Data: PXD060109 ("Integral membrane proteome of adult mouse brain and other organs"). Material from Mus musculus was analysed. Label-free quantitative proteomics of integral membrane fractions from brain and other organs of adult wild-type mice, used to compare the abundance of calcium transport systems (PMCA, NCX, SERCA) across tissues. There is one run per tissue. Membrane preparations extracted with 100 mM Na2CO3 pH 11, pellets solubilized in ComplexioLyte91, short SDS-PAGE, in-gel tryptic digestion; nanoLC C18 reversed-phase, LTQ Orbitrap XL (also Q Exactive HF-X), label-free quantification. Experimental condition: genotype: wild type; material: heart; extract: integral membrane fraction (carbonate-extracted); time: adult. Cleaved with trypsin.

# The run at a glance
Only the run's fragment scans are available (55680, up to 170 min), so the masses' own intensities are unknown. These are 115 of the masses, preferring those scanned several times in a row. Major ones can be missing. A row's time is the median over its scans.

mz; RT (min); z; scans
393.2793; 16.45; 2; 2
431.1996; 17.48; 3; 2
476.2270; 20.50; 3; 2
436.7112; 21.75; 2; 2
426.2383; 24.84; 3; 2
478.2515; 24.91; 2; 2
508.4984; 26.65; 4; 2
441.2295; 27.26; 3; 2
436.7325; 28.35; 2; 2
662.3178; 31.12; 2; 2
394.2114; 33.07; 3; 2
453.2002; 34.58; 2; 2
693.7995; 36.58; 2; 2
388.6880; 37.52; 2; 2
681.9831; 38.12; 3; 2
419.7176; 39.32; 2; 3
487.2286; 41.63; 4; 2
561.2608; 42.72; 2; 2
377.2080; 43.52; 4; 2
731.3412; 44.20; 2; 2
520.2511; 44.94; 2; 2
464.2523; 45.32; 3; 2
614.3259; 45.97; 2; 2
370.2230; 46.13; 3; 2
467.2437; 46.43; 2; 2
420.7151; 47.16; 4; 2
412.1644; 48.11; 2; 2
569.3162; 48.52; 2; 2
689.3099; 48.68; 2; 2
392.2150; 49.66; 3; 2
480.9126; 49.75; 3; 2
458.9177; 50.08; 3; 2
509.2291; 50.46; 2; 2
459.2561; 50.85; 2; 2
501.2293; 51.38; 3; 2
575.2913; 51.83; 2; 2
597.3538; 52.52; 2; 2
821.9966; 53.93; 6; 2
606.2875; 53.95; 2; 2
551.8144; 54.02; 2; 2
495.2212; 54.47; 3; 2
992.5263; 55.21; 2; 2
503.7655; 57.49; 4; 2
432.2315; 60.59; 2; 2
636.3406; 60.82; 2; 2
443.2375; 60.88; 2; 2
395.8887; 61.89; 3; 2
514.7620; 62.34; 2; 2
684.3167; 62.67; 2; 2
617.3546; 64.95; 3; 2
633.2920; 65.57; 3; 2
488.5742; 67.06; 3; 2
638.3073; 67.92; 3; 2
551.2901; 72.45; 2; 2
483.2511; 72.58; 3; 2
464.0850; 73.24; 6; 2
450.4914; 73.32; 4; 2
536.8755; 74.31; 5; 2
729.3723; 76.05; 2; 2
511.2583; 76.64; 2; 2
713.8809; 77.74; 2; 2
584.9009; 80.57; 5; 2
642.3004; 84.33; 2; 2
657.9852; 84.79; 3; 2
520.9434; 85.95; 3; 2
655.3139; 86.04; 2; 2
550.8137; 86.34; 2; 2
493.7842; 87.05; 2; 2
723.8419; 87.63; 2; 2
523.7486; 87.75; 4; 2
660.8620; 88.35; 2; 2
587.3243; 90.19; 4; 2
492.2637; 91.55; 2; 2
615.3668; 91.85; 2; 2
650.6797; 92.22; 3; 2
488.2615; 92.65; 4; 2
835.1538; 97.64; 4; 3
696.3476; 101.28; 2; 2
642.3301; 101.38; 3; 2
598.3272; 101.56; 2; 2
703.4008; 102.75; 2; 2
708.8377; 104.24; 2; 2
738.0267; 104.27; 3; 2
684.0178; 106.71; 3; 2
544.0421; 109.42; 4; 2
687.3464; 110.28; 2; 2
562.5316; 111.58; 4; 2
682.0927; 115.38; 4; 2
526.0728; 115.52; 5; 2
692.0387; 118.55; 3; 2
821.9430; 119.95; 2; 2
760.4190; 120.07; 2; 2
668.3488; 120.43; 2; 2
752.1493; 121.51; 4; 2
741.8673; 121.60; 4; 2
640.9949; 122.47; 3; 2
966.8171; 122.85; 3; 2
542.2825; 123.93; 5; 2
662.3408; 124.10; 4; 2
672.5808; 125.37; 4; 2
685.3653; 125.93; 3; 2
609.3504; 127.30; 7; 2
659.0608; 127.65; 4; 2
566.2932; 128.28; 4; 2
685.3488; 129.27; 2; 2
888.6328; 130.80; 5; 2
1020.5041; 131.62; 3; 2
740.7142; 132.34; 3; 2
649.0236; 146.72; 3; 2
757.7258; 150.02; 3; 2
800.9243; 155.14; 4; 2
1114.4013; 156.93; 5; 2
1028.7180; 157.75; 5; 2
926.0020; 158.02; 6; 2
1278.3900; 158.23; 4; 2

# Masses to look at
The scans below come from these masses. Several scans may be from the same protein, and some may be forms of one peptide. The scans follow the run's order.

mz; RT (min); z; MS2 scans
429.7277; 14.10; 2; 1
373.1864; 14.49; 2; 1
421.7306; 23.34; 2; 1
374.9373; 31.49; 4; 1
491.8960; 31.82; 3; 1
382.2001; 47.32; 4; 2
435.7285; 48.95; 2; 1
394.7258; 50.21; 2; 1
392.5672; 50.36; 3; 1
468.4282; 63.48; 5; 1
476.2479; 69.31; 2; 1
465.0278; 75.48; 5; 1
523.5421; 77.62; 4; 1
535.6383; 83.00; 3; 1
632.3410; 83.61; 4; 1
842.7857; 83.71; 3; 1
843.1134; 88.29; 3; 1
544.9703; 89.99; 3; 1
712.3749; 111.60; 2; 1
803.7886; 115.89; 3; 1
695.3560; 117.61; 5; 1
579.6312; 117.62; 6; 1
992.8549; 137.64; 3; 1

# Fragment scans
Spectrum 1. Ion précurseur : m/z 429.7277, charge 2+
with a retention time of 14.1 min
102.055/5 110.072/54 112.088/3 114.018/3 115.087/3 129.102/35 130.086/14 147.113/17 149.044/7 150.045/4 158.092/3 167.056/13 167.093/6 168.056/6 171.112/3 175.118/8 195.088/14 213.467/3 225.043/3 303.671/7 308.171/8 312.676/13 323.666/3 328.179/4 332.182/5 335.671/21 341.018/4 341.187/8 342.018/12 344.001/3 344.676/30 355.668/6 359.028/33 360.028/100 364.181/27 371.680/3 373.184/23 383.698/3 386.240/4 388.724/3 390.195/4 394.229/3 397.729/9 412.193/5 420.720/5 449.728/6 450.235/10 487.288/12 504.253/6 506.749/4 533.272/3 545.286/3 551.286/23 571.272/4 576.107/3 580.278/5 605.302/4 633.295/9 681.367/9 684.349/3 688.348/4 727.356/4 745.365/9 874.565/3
Best match: IGHTGM[+15.9949]VK (confident)
Interpreted peaks: 110.07 is imm(H); 129.10 is y1-H2O; 130.09 is y1-NH3; 147.11 is y1; 171.11 is b2; 308.17 is b3; 312.68 is y6-CH4SO(2+); 335.67 is y6-H2O(2+); 341.19 is y7-CH4SO(2+); 344.68 is y6(2+); 364.18 is y7-H2O(2+); 373.18 is y7(2+); 386.24 is y4-CH4SO; 397.73 is precursor-CH4SO(2+); 420.72 is precursor-H2O(2+); 450.24 is y4; 487.29 is y5-CH4SO; 533.27 is y5-H2O; 551.29 is y5; 681.37 is y7-CH4SO; 688.35 is y6; 727.36 is y7-H2O; 745.37 is y7

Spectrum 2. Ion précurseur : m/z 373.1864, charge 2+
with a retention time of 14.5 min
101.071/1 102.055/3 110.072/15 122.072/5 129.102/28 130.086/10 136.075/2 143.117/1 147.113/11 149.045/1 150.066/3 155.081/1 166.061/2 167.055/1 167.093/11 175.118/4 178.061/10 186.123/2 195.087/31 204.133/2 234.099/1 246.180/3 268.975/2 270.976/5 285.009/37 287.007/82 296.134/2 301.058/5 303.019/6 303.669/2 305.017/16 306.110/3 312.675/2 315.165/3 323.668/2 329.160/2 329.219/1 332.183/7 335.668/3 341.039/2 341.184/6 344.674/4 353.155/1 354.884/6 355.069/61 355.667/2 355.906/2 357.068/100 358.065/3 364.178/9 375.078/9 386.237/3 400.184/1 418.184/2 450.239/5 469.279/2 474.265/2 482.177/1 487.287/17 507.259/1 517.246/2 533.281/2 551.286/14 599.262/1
Relative to scan 1, this peptide measures about 113.08 Da lighter. The peaks in common include scan 1's y1, y4, y5 and y6(2+). Moved by the same mass: that scan's b3 to 195.09 (b2 here).
Best match: GHTGM[+15.9949]VK (confident)
Interpreted peaks: 110.07 is imm(H); 129.10 is y1-H2O; 130.09 is y1-NH3; 147.11 is y1; 167.09 is a2; 195.09 is b2; 246.18 is y2; 296.13 is b3; 306.11 is int TGM[+15.9949]; 312.68 is y6-CH4SO(2+); 329.22 is y3-CH4SO; 335.67 is y6-H2O(2+); 341.18 is precursor-CH4SO(2+); 344.67 is y6(2+); 353.16 is b4; 364.18 is precursor-H2O(2+); 386.24 is y4-CH4SO; 450.24 is y4; 482.18 is b5-H2O; 487.29 is y5-CH4SO; 533.28 is y5-H2O; 551.29 is y5; 599.26 is b6

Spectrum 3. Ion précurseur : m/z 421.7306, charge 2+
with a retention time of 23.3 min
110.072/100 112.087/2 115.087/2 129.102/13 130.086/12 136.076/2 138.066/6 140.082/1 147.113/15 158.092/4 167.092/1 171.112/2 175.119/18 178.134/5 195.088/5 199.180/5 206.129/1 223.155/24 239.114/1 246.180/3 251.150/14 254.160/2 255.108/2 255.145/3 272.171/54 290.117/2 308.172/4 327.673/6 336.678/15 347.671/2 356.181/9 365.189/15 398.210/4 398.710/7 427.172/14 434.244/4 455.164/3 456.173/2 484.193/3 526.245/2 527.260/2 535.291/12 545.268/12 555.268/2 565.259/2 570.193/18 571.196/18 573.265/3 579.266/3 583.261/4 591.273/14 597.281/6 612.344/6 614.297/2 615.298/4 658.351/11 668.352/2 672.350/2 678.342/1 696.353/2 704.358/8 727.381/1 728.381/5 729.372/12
Compared with scan 1, this peptide measures about 15.99 Da lighter. Recurring here: that scan's b2, b3 and y1. Moved by the same mass, divided by the ion's charge: that scan's y4 to 434.24, y5 to 535.29, y6 to 672.35, y6(2+) to 336.68, y7 to 729.37.
Best match: IGHTGMVK (confident)
Interpreted peaks: 110.07 is imm(H); 129.10 is y1-H2O; 130.09 is y1-NH3; 147.11 is y1; 167.09 is int GH-CO; 171.11 is b2; 195.09 is int GH; 239.11 is int HT; 246.18 is y2; 290.12 is int TGM; 308.17 is b3; 327.67 is y6-H2O(2+); 336.68 is y6(2+); 356.18 is y7-H2O(2+); 365.19 is y7(2+); 427.17 is int HTGM; 434.24 is y4; 535.29 is y5; 579.27 is b6-H2O; 597.28 is b6; 668.35 is a7; 672.35 is y6; 678.34 is b7-H2O; 696.35 is b7; 729.37 is y7

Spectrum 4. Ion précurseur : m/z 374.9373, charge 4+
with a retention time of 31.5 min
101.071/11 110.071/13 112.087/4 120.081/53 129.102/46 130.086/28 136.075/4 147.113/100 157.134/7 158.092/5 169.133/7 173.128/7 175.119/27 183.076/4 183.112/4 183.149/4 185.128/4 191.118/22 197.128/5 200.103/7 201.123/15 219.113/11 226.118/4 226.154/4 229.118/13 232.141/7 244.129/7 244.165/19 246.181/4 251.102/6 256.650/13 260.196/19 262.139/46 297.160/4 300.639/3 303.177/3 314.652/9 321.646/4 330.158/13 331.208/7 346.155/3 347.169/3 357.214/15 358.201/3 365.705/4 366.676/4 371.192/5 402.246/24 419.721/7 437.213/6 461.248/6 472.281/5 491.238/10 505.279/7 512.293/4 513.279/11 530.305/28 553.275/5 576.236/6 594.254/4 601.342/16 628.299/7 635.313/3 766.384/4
Best match: AKDDQTPLHC[+71.0371]AAR (possible)
Interpreted peaks: 101.07 is imm(Q); 110.07 is imm(H); 112.09 is imm(R-NH3); 158.09 is y1-NH3; 175.12 is y1; 183.11 is b2-NH3; 297.16 is b3-H2O; 314.65 is y5(2+); 321.65 is b6-NH3(2+); 330.16 is b6(2+); 371.19 is y6(2+); 419.72 is y7(2+); 461.25 is y8-H2O(2+); 491.24 is y4; 628.30 is y5

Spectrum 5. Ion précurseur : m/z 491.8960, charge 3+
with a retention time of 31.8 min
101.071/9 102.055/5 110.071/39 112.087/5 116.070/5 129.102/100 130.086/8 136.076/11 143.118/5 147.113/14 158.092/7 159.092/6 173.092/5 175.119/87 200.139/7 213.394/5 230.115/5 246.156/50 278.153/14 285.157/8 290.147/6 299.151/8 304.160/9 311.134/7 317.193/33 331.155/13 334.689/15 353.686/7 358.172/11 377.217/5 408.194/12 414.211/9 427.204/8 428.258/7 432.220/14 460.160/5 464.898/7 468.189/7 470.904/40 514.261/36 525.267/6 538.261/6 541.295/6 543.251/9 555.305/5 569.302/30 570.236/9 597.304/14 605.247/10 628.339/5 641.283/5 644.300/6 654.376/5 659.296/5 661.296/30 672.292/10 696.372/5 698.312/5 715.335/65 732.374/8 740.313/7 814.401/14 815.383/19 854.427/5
Best match: AKDDQTPLHC[+47.9847]AAR (probable)
Interpreted peaks: 101.07 is imm(Q); 110.07 is imm(H); 112.09 is imm(R-NH3); 158.09 is y1-NH3; 175.12 is y1; 200.14 is b2; 246.16 is y2; 317.19 is y3; 408.19 is y7(2+); 468.19 is y4; 570.24 is b10-H2O(2+); 605.25 is y5; 641.28 is b6-H2O; 659.30 is b6; 815.38 is y7

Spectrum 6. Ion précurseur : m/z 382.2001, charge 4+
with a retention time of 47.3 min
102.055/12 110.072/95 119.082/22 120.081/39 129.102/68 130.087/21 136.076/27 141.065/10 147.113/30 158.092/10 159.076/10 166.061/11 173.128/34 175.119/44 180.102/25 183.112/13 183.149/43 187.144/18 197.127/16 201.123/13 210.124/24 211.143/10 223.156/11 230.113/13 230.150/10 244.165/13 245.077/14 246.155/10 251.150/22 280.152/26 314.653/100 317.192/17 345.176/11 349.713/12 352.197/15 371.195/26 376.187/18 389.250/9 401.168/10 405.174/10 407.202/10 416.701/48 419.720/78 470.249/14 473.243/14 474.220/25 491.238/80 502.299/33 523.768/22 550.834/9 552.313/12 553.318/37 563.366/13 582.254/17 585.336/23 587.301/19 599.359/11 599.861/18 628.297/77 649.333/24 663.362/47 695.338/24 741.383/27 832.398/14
Best match: TKDELTPLHC[+71.0371]AAR (probable)
Interpreted peaks: 102.06 is imm(E); 110.07 is imm(H); 158.09 is y1-NH3; 175.12 is y1; 183.15 is int PL-CO; 211.14 is int PL; 223.16 is int LH-CO; 230.15 is b2; 245.08 is int DE; 246.16 is y2; 251.15 is int LH; 280.15 is y7(3+); 314.65 is y5(2+); 317.19 is y3; 345.18 is b3; 371.20 is y6(2+); 419.72 is y7(2+); 470.25 is y8(2+); 474.22 is b4; 491.24 is y4; 587.30 is b5; 628.30 is y5; 741.38 is y6

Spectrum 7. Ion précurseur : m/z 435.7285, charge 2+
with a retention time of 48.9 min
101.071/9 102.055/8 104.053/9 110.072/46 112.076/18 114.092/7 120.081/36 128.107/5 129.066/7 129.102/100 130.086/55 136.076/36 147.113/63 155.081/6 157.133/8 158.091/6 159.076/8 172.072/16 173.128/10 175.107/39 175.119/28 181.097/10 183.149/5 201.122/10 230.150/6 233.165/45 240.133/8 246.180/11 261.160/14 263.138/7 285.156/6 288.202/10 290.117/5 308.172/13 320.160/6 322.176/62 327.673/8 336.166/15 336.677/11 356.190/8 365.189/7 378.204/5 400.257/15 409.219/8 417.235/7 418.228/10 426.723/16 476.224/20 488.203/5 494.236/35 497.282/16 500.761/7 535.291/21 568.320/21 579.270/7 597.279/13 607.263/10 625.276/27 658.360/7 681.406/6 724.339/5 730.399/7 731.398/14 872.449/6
Relative to scan 3, this peptide measures about 28.00 Da heavier. Shared peaks include scan 3's y1, y2, y5, y6(2+) and y7(2+). Shifted by that mass: scan 3's b3 to 336.17, b6 to 625.28, b7 to 724.34.
Best match: [+27.9949]-IGHTGMVK (probable)
Interpreted peaks: 104.05 is imm(M); 110.07 is imm(H); 114.09 is a1; 129.10 is y1-H2O; 130.09 is y1-NH3; 147.11 is y1; 181.10 is b2-H2O; 246.18 is y2; 290.12 is int TGM; 308.17 is a3; 327.67 is y6-H2O(2+); 336.17 is b3; 336.68 is y6(2+); 365.19 is y7(2+); 426.72 is precursor-H2O(2+); 476.22 is b5-H2O; 494.24 is b5; 535.29 is y5; 597.28 is a6; 607.26 is b6-H2O; 625.28 is b6; 724.34 is b7

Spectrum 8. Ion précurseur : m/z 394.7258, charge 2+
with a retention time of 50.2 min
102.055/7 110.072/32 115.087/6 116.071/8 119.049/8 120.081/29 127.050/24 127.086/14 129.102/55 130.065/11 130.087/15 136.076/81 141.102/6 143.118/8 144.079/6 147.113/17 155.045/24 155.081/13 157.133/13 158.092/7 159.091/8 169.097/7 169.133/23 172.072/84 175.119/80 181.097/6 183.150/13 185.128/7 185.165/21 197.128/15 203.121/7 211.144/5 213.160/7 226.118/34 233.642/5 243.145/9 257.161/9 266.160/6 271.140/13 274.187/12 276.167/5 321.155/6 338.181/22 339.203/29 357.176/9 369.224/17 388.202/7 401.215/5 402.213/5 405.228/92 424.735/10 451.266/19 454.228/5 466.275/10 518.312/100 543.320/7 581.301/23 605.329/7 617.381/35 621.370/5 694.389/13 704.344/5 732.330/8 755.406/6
Best match: GNVIMVR (confident)
Interpreted peaks: 144.08 is a2; 155.05 is b2-NH3; 158.09 is y1-NH3; 172.07 is b2; 175.12 is y1; 243.15 is a3; 257.16 is y2-NH3; 271.14 is b3; 274.19 is y2; 388.20 is y3-NH3; 405.23 is y3; 518.31 is y4; 617.38 is y5

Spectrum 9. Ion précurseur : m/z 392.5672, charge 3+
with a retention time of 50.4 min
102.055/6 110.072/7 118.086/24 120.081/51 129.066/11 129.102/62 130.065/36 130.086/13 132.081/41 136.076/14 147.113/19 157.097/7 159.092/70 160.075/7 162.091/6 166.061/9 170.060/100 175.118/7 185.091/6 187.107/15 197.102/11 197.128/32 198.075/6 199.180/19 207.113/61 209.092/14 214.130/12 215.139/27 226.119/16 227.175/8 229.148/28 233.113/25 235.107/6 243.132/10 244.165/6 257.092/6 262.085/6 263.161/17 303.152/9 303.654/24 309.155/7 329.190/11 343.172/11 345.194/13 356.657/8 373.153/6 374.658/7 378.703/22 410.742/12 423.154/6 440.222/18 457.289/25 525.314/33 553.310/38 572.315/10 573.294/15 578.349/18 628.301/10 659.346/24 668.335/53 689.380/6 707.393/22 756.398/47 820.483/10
Best match: EIILETTTKK (probable)
Interpreted peaks: 102.06 is a1; 129.10 is y1-H2O; 130.09 is y1-NH3; 147.11 is y1; 215.14 is a2; 243.13 is b2; 345.19 is y6-H2O(2+); 410.74 is y7(2+); 578.35 is y5; 689.38 is y6-H2O; 707.39 is y6; 820.48 is y7

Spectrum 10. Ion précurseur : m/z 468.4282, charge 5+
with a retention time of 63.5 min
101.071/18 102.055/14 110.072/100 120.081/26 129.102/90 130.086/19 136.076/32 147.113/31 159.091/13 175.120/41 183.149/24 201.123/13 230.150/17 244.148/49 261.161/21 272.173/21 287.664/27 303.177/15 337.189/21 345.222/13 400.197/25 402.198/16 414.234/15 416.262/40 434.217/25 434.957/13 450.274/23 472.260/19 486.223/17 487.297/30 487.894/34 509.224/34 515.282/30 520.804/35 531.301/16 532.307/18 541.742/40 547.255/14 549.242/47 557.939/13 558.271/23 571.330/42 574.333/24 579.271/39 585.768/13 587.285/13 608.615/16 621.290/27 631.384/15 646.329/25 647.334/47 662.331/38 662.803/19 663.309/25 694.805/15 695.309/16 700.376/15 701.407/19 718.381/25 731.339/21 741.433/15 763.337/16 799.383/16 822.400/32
Best match: TKN[+0.9840]GLSPIHM[+15.9949]AAQGDHLDC[+57.0215]VR selected as M+1 (probable)
Interpreted peaks: 101.07 is imm(Q); 110.07 is imm(H); 175.12 is y1; 230.15 is b2; 400.20 is y6(2+); 402.20 is b4; 414.23 is int KN[+0.9840]GL; 434.22 is y3; 486.22 is y8(2+); 509.22 is y13(3+); 515.28 is b5; 541.74 is y9-NH3(2+); 549.24 is y4; 579.27 is y15(3+); 585.77 is y10(2+); 621.29 is y11(2+); 662.33 is y5; 662.80 is y12-CH4SO(2+); 663.31 is y12-CH4SO(2+)+i; 694.81 is y12(2+); 695.31 is y12(2+)+i; 731.34 is y13-CH4SO(2+); 763.34 is y13(2+); 799.38 is y6

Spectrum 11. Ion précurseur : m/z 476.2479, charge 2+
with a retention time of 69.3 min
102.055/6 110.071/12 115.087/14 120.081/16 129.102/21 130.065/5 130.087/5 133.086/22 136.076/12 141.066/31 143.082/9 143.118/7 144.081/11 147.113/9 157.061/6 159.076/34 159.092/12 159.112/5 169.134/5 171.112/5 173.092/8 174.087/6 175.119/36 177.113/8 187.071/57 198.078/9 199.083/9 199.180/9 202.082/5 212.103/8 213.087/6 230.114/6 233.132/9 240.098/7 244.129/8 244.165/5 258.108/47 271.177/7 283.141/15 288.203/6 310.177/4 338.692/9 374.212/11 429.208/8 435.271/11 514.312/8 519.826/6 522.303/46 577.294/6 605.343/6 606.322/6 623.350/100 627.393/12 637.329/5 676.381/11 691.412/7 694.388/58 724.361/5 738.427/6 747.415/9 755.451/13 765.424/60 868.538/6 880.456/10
Best match: ADAATSFLR (confident)
Interpreted peaks: 115.09 is int AA-CO; 120.08 is imm(F); 143.08 is int AA; 159.08 is a2; 173.09 is int AT; 175.12 is y1; 187.07 is b2; 230.11 is a3; 240.10 is b3-H2O; 244.13 is int AAT; 258.11 is b3; 271.18 is y2-NH3; 288.20 is y2; 338.69 is y6-H2O(2+); 374.21 is y7-H2O(2+); 435.27 is y3; 522.30 is y4; 605.34 is y5-H2O; 606.32 is y5-NH3; 623.35 is y5; 676.38 is y6-H2O; 694.39 is y6; 747.42 is y7-H2O; 765.42 is y7; 880.46 is y8
Probable second peptide in the scan: NSSVGLIQLNRPK/3 at m/z 475.94, with 147.11 is y1; 202.08 is b2; 244.17 is y2; 514.31 is y4; 627.39 is y5; 755.45 is y6; 868.54 is y7

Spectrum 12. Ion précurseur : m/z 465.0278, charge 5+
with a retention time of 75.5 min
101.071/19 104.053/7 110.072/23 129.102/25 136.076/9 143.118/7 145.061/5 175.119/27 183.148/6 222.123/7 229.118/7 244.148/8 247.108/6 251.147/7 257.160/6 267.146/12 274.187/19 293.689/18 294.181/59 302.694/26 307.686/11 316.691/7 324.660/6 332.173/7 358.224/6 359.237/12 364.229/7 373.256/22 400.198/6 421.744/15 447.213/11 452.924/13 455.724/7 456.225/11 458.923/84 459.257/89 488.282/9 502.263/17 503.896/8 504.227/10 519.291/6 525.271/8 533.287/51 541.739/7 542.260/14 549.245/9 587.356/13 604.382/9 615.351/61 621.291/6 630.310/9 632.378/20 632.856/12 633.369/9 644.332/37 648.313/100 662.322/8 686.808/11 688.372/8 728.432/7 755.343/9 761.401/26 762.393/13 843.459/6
Best match: TKN[+0.9840]GLSPIHMAAQGDHLDC[+57.0215]VR (possible)
Interpreted peaks: 101.07 is imm(Q); 104.05 is imm(M); 110.07 is imm(H); 175.12 is y1; 257.16 is y2-NH3; 274.19 is y2; 400.20 is y6(2+); 503.90 is y13(3+); 504.23 is y13(3+)+i; 541.74 is y9-NH3(2+); 549.25 is y4; 621.29 is y11(2+); 662.32 is y5; 686.81 is y12(2+); 755.34 is y13(2+)

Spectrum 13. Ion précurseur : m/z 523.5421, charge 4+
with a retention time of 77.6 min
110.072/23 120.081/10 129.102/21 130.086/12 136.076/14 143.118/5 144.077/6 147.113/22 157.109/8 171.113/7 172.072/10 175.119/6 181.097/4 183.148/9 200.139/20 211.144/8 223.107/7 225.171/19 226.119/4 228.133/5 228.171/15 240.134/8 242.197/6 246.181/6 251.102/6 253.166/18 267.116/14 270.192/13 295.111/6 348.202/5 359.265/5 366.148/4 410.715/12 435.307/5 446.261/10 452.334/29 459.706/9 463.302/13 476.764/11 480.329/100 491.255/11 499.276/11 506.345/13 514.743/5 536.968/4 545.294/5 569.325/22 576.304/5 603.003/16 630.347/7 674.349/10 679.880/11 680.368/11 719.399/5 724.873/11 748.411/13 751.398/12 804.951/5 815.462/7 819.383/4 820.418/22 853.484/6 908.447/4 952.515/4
Best match: NGLTPLHVAVHHNNLDIVK (confident)
Interpreted peaks: 110.07 is imm(H); 129.10 is y1-H2O; 130.09 is y1-NH3; 144.08 is a2; 147.11 is y1; 172.07 is b2; 228.17 is y2-H2O; 246.18 is y2; 348.20 is int PLH; 359.27 is y3; 476.76 is y8(2+); 499.28 is y13(3+); 536.97 is y14(3+); 545.29 is y9(2+); 569.33 is y15(3+); 603.00 is y16(3+); 630.35 is y11(2+); 679.88 is y12(2+); 748.41 is y13(2+); 804.95 is y14(2+); 815.46 is y7; 853.48 is y15(2+); 952.52 is y8

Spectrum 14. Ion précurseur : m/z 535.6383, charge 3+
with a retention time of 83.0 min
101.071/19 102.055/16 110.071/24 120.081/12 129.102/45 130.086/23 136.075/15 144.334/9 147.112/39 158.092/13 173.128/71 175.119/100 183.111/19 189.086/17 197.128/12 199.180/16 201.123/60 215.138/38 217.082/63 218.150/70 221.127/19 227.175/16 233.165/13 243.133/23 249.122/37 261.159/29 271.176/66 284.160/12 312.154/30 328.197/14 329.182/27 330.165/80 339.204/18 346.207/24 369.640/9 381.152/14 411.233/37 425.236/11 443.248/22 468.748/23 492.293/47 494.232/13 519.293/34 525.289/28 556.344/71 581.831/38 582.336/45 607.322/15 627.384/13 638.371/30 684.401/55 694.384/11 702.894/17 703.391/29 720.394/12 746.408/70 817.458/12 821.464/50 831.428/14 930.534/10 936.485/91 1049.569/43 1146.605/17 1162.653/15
Best match: ISEILLDHGAPIQAK (confident)
Interpreted peaks: 101.07 is imm(Q); 102.06 is imm(E); 110.07 is imm(H); 129.10 is y1-H2O; 130.09 is y1-NH3; 147.11 is y1; 173.13 is a2; 183.11 is b2-H2O; 189.09 is int SE-CO; 199.18 is int IL-CO; 201.12 is b2; 215.14 is int EI-CO; 217.08 is int SE; 218.15 is y2; 227.18 is int IL; 243.13 is int EI; 312.15 is b3-H2O; 328.20 is y3-H2O; 329.18 is y3-NH3; 330.17 is b3; 339.20 is int PIQ; 346.21 is y3; 381.15 is int DHGA; 411.23 is y8(2+); 425.24 is b4-H2O; 443.25 is b4; 468.75 is y9(2+); 525.29 is b10(2+); 581.83 is y11(2+); 582.34 is y11(2+)+i; 627.38 is y6; 638.37 is y12(2+); 684.40 is y7; 694.38 is b13(2+); 702.89 is y13(2+); 746.41 is y14(2+); 821.46 is y8; 936.49 is y9; 1049.57 is b10; 1146.61 is b11; 1162.65 is y11

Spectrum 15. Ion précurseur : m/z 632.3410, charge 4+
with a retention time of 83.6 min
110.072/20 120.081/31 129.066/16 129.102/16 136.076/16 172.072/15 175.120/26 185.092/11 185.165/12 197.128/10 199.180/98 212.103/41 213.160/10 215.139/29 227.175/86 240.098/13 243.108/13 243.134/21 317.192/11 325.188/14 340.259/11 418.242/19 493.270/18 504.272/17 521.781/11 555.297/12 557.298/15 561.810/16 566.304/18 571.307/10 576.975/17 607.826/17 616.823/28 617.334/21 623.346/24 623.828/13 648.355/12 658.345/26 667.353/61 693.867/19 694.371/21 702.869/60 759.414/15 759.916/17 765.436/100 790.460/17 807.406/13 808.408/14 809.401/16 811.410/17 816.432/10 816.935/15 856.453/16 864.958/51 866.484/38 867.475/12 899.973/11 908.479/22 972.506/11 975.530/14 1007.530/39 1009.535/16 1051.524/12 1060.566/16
Best match: LLLENGASPNLATTAGHTPLHTAAR (confident)
Interpreted peaks: 110.07 is imm(H); 129.07 is int GA; 172.07 is int NG; 175.12 is y1; 185.09 is int SP; 199.18 is a2; 212.10 is int PN; 215.14 is int LE-CO; 227.18 is b2; 243.11 is int NGA; 243.13 is int LE; 317.19 is y3; 325.19 is int PNL; 340.26 is b3; 418.24 is y4; 493.27 is y9-H2O(2+); 521.78 is y10-H2O(2+); 555.30 is y5; 557.30 is y11-H2O(2+); 566.30 is y11(2+); 576.98 is y17(3+); 607.83 is y12-H2O(2+); 616.82 is y12(2+); 623.35 is b6-NH3; 658.35 is y13-H2O(2+); 667.35 is y13(2+); 693.87 is y14-H2O(2+); 694.37 is b7-NH3; 702.87 is y14(2+); 759.41 is y15(2+); 759.92 is y15(2+)+i; 765.44 is y7; 816.43 is y16(2+); 816.94 is y16(2+)+i; 856.45 is y17-NH3(2+); 864.96 is y17(2+); 866.48 is y8; 899.97 is y18-NH3(2+); 908.48 is y18(2+); 972.51 is y20(2+); 1009.54 is b10; 1060.57 is y10

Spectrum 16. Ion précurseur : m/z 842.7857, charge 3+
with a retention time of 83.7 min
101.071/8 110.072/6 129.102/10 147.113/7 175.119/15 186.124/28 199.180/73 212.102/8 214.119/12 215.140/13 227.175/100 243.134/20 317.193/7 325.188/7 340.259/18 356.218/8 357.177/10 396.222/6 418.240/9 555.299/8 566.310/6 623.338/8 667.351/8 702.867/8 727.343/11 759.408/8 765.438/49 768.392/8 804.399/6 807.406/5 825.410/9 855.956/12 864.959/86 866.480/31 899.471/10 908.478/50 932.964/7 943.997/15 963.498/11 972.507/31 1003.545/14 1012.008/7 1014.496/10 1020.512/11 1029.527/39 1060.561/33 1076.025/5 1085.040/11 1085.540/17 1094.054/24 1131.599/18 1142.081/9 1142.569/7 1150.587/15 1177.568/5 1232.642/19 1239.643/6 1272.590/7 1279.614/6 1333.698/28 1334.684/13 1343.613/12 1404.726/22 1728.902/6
Same neutral mass as scan 15, at another charge and at about the same time. The peaks in common include scan 15's y10, y11(2+), y13(2+), y14(2+), y15(2+), y17(2+), y18(2+) and y20(2+).
Best match: LLLENGASPNLATTAGHTPLHTAAR (confident)
Interpreted peaks: 110.07 is imm(H); 175.12 is y1; 199.18 is a2; 212.10 is int PN; 215.14 is int LE-CO; 227.18 is b2; 243.13 is int LE; 317.19 is y3; 325.19 is int PNL; 340.26 is b3; 356.22 is int LLE; 357.18 is int LEN; 396.22 is int PNLA; 418.24 is y4; 555.30 is y5; 566.31 is y11(2+); 623.34 is b6-NH3; 667.35 is y13(2+); 702.87 is y14(2+); 759.41 is y15(2+); 765.44 is y7; 855.96 is y17-H2O(2+); 864.96 is y17(2+); 866.48 is y8; 899.47 is y18-H2O(2+); 908.48 is y18(2+); 944.00 is y19(2+); 963.50 is y20-H2O(2+); 972.51 is y20(2+); 1003.55 is y9; 1020.51 is y21-H2O(2+); 1029.53 is y21(2+); 1060.56 is y10; 1085.04 is y22-H2O(2+); 1085.54 is y22-NH3(2+); 1094.05 is y22(2+); 1131.60 is y11; 1142.08 is y23-NH3(2+); 1150.59 is y23(2+); 1232.64 is y12; 1333.70 is y13; 1404.73 is y14; 1728.90 is y17

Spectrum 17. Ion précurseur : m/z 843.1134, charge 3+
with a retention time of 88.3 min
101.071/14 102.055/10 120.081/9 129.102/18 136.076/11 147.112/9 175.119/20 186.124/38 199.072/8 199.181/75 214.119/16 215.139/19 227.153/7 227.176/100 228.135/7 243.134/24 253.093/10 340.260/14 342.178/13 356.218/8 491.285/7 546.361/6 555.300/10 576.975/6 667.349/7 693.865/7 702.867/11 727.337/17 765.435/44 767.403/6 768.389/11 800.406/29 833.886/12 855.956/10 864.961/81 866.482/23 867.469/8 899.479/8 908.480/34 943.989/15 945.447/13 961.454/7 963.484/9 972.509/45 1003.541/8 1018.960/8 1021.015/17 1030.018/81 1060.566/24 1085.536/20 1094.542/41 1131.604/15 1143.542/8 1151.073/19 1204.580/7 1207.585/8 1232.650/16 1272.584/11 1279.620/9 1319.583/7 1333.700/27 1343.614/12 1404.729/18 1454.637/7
Against scan 16, this peptide measures about 0.98 Da heavier. The peaks in common include that scan's y13, y13(2+), y14, y14(2+), y17(2+), y18(2+), y19(2+) and y20(2+). Shifted by that mass, divided by the ion's charge: that scan's y21(2+) to 1030.02, y22(2+) to 1094.54, y23(2+) to 1151.07.
Best match: LLLEN[+0.9840]GASPNLATTAGHTPLHTAAR (confident)
Interpreted peaks: 102.06 is imm(E); 175.12 is y1; 199.18 is a2; 215.14 is int LE-CO; 227.18 is b2; 228.14 is int NL; 243.13 is int LE; 340.26 is b3; 356.22 is int LLE; 555.30 is y5; 667.35 is y13(2+); 693.87 is y14-H2O(2+); 702.87 is y14(2+); 765.44 is y7; 855.96 is y17-H2O(2+); 864.96 is y17(2+); 866.48 is y8; 899.48 is y18-H2O(2+); 908.48 is y18(2+); 943.99 is y19(2+); 972.51 is y20(2+); 1003.54 is y9; 1021.02 is y21-H2O(2+); 1030.02 is y21(2+); 1060.57 is y10; 1085.54 is y22-H2O(2+); 1094.54 is y22(2+); 1131.60 is y11; 1151.07 is y23(2+); 1232.65 is y12; 1333.70 is y13; 1404.73 is y14

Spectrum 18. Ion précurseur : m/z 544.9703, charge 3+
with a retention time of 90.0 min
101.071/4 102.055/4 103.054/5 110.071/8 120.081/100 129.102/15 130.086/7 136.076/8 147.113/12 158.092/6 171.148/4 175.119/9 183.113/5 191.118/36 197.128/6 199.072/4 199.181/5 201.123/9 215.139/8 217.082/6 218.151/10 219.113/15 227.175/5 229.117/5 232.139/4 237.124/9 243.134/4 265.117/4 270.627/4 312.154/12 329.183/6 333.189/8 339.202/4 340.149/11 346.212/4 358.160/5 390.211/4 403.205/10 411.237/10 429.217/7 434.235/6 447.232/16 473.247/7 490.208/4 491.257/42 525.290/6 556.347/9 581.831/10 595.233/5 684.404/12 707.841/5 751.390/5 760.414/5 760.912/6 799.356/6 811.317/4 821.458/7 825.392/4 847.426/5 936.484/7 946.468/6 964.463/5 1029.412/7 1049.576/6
Relative to scan 14, the neutral mass is about 28.00 Da heavier. Shared peaks include that scan's y1, y2, y3, y7, y8, y8(2+), y9 and y11(2+). Shifted by that mass, divided by the ion's charge: scan 14's b2 to 229.12, b3 to 358.16, y14(2+) to 760.41.
Best match: IS[+27.9949]EILLDHGAPIQAK (likely); [+27.9949]-ISEILLDHGAPIQAK (unlikely)
The doubt is over which residue is modified.
Interpreted peaks (first sequence): 101.07 is imm(Q); 102.06 is imm(E); 110.07 is imm(H); 129.10 is y1-H2O; 130.09 is y1-NH3; 147.11 is y1; 201.12 is a2; 218.15 is y2; 229.12 is b2; 329.18 is y3-NH3; 339.20 is int PIQ; 340.15 is b3-H2O; 346.21 is y3; 358.16 is b3; 411.24 is y8(2+); 525.29 is y10(2+); 556.35 is y5; 581.83 is y11(2+); 684.40 is y7; 751.39 is y14-H2O(2+); 760.41 is y14(2+); 760.91 is y14(2+)+i; 821.46 is y8; 936.48 is y9; 1049.58 is y10

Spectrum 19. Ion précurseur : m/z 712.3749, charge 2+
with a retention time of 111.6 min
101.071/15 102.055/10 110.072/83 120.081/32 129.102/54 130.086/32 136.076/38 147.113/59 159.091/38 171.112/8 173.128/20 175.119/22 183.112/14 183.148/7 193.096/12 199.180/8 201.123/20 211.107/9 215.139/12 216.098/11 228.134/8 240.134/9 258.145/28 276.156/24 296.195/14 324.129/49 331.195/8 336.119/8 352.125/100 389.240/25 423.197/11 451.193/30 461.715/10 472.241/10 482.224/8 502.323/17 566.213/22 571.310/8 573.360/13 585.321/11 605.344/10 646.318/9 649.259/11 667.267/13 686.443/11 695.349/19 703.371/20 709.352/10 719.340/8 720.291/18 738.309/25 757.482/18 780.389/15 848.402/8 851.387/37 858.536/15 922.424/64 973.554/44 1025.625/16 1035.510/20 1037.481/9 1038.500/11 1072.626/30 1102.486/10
Best match: [+27.9949]-EGHVDTALALLEK (probable)
Interpreted peaks: 102.06 is imm(E); 110.07 is imm(H); 129.10 is y1-H2O; 130.09 is y1-NH3; 147.11 is y1; 258.15 is y2-H2O; 276.16 is y2; 324.13 is a3; 352.13 is b3; 389.24 is y3; 423.20 is a4; 451.19 is b4; 461.72 is b9(2+); 502.32 is y4; 566.21 is b5; 573.36 is y5; 605.34 is y11(2+); 649.26 is b6-H2O; 667.27 is b6; 686.44 is y6; 703.37 is precursor-H2O(2+); 720.29 is b7-H2O; 738.31 is b7; 757.48 is y7; 851.39 is b8; 858.54 is y8; 922.42 is b9; 973.55 is y9; 1035.51 is b10; 1072.63 is y10

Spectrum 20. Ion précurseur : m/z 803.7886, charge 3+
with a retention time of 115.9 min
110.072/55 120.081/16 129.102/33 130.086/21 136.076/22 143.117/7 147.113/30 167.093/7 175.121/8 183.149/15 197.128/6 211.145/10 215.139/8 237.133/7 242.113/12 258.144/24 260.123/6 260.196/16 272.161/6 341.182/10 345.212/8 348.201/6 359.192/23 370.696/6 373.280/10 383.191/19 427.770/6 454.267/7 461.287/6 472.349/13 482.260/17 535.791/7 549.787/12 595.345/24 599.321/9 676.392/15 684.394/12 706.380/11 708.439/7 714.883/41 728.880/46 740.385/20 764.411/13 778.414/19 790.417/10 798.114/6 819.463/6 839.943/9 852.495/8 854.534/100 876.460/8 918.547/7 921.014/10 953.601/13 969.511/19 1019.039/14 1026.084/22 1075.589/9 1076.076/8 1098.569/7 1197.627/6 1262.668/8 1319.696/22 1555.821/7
Best match: SGLTPLHLVSQEGHVPVADVLIK (confident)
Interpreted peaks: 110.07 is imm(H); 129.10 is y1-H2O; 130.09 is y1-NH3; 147.11 is y1; 183.15 is int PL-CO; 197.13 is int VP; 211.15 is int PL; 215.14 is int LT; 237.13 is int HV; 258.14 is b3; 260.20 is y2; 272.16 is int GLT; 341.18 is b4-H2O; 348.20 is int PLH; 359.19 is b4; 373.28 is y3; 383.19 is int PVAD; 427.77 is y8(2+); 461.29 is int PLHL; 472.35 is y4; 482.26 is int PVADV; 595.35 is int PVADVL; 728.88 is b14(2+); 778.41 is b15(2+); 798.11 is precursor-NH3(3+); 819.46 is b8; 852.50 is y16(2+); 854.53 is y8; 918.55 is b9; 921.01 is y17(2+); 953.60 is y9; 969.51 is b19(2+); 1019.04 is b20(2+); 1026.08 is y19(2+); 1075.59 is b21(2+); 1262.67 is b12; 1319.70 is b13; 1555.82 is b15

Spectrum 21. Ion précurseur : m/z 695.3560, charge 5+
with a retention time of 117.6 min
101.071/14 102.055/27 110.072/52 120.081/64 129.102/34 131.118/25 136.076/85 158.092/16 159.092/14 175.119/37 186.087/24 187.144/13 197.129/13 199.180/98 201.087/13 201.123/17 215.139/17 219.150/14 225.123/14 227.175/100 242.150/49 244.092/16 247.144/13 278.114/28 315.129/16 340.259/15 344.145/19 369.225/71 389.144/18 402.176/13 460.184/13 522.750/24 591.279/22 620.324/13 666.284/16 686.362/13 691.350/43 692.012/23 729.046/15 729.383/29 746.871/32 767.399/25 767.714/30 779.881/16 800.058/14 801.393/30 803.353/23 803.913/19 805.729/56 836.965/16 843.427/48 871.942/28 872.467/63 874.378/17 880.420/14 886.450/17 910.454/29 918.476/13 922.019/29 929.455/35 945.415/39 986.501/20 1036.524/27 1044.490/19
Best match: LLLQYNAEIDDITLDHLTPLHVAAHC[+57.0215]GHHR (confident)
Interpreted peaks: 101.07 is imm(Q); 102.06 is imm(E); 110.07 is imm(H); 136.08 is imm(Y); 158.09 is y1-NH3; 175.12 is y1; 186.09 is int NA; 187.14 is int IT-CO; 197.13 is int IT-H2O; 199.18 is a2; 201.09 is int AE; 215.14 is int IT; 225.12 is y3(2+); 227.18 is b2; 242.15 is int LQ; 278.11 is int YN; 315.13 is int NAE; 340.26 is b3; 344.15 is int IDD; 402.18 is y6(2+); 522.75 is y9(2+); 591.28 is y10(2+); 666.28 is y5; 691.35 is y18(3+); 729.05 is y19(3+); 729.38 is y19(3+)+i; 746.87 is y13(2+); 803.35 is y6; 805.73 is y21(3+); 843.43 is y22(3+); 871.94 is y15(2+); 874.38 is y7; 929.46 is y16(2+); 945.42 is y8; 1036.52 is y18(2+); 1044.49 is y9

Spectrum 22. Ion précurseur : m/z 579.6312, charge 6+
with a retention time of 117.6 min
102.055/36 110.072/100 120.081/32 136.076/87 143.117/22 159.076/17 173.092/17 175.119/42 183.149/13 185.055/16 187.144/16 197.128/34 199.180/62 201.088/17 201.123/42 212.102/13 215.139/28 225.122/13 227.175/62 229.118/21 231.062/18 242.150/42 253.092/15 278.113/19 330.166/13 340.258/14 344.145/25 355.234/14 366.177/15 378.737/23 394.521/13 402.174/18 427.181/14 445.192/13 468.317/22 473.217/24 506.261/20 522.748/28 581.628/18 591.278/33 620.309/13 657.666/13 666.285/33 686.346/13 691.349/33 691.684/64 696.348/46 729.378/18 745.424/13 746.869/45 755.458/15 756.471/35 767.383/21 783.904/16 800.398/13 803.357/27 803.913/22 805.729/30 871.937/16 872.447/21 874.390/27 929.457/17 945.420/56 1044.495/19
Same neutral mass as scan 21, at another charge and at about the same time. The peaks in common include scan 21's y9, y9(2+), y10(2+), y13(2+), y15(2+), y16(2+), y18(3+) and y21(3+).
Best match: LLLQYNAEIDDITLDHLTPLHVAAHC[+57.0215]GHHR (confident)
Interpreted peaks: 102.06 is imm(E); 110.07 is imm(H); 136.08 is imm(Y); 173.09 is int AE-CO; 175.12 is y1; 187.14 is int IT-CO; 197.13 is int IT-H2O; 199.18 is a2; 201.09 is int AE; 201.12 is int ID-CO; 215.14 is int IT; 225.12 is y3(2+); 227.18 is b2; 229.12 is int ID; 231.06 is int DD; 242.15 is int LQ; 253.09 is int DH; 278.11 is int YN; 330.17 is int DIT; 340.26 is b3; 344.15 is int IDD; 355.23 is int LLQ; 366.18 is int LDH; 394.52 is y10(3+); 402.17 is y6(2+); 445.19 is int DDIT; 468.32 is b4; 473.22 is y8(2+); 506.26 is y4; 522.75 is y9(2+); 581.63 is y15(3+); 591.28 is y10(2+); 657.67 is y17(3+); 666.29 is y5; 691.35 is y18(3+); 691.68 is y18(3+)+i; 696.35 is y12(2+); 745.42 is b6; 746.87 is y13(2+); 767.38 is y20(3+); 803.36 is y6; 805.73 is y21(3+); 871.94 is y15(2+); 874.39 is y7; 929.46 is y16(2+); 945.42 is y8; 1044.50 is y9

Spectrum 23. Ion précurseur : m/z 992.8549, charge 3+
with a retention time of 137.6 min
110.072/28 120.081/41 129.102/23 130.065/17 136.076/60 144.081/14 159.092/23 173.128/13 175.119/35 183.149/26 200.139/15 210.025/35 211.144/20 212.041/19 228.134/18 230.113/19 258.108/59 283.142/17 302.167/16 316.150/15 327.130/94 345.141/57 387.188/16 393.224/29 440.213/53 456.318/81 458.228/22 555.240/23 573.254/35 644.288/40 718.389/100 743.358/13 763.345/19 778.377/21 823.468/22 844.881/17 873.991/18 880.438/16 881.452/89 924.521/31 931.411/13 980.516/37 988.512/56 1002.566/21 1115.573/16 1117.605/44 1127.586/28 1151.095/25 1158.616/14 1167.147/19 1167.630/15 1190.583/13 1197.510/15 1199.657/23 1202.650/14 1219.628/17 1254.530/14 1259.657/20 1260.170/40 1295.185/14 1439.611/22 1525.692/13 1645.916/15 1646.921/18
Best match: [+27.9949]-TGASIDAVTESGLTPLHVASFMGHLPIVK (unlikely)
Interpreted peaks: 110.07 is imm(H); 120.08 is imm(F); 129.10 is y1-H2O; 183.15 is int PL-CO; 211.14 is int PL; 230.11 is a3; 258.11 is b3; 316.15 is int SID; 327.13 is b4-H2O; 345.14 is b4; 387.19 is int ASID; 440.21 is b5-H2O; 456.32 is y4; 458.23 is b5; 555.24 is b6-H2O; 573.25 is b6; 644.29 is b7; 718.39 is y13(2+); 743.36 is b8; 823.47 is y15(2+); 873.99 is y16(2+); 880.44 is b18-H2O(2+); 1002.57 is y19(2+); 1117.61 is y21(2+); 1158.62 is y22-NH3(2+); 1167.15 is y22(2+); 1199.66 is y11; 1202.65 is y23(2+); 1260.17 is y24(2+); 1645.92 is y15; 1646.92 is y15+i

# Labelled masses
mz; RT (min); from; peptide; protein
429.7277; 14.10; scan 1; IGHTGM[+15.9949]VK; Ank1
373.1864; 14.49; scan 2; GHTGM[+15.9949]VK; Ank1
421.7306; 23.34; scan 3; IGHTGMVK; Ank1
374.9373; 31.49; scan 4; AKDDQTPLHC[+71.0371]AAR (only a guess); Ank1, if the peptide is right
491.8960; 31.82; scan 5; AKDDQTPLHC[+47.9847]AAR; Ank1
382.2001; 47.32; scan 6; TKDELTPLHC[+71.0371]AAR; Ank1
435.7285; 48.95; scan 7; [+27.9949]-IGHTGMVK; Ank1
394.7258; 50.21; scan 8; GNVIMVR; Ank1
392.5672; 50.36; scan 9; EIILETTTKK; Ank1
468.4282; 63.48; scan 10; TKN[+0.9840]GLSPIHM[+15.9949]AAQGDHLDC[+57.0215]VR selected as M+1; Ank1
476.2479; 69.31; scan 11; ADAATSFLR; Ank1
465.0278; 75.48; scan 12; TKN[+0.9840]GLSPIHMAAQGDHLDC[+57.0215]VR (uncertain); Ank1, if the peptide is right
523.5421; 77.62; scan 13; NGLTPLHVAVHHNNLDIVK; Ank1
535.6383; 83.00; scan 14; ISEILLDHGAPIQAK; Ank1
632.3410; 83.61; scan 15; LLLENGASPNLATTAGHTPLHTAAR; Ank1
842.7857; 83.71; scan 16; LLLENGASPNLATTAGHTPLHTAAR; Ank1
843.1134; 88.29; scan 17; LLLEN[+0.9840]GASPNLATTAGHTPLHTAAR; Ank1
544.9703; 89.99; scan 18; IS[+27.9949]EILLDHGAPIQAK (site uncertain); Ank1
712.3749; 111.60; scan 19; [+27.9949]-EGHVDTALALLEK; Ank1
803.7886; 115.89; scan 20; SGLTPLHLVSQEGHVPVADVLIK; Ank1
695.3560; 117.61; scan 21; LLLQYNAEIDDITLDHLTPLHVAAHC[+57.0215]GHHR; Ank1
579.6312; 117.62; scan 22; LLLQYNAEIDDITLDHLTPLHVAAHC[+57.0215]GHHR; Ank1
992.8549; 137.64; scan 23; [+27.9949]-TGASIDAVTESGLTPLHVASFMGHLPIVK (only a guess); Ank1, if the peptide is right

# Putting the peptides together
- Scans 1, 2, 3, 5, 6, 7, 8, 9, 10, 11, 13, 14, 15, 16, 17, 18, 19, 20, 21 and 22: 14 peptides of Ankyrin-1 (Ank1, Q02357). These scans cover residues 6-14, 64-73, 246-252, 265-277, 283-348, 463-521, 564-582 and 663-685 of its 1862 residues. Scans 4, 12 and 23 may belong here too.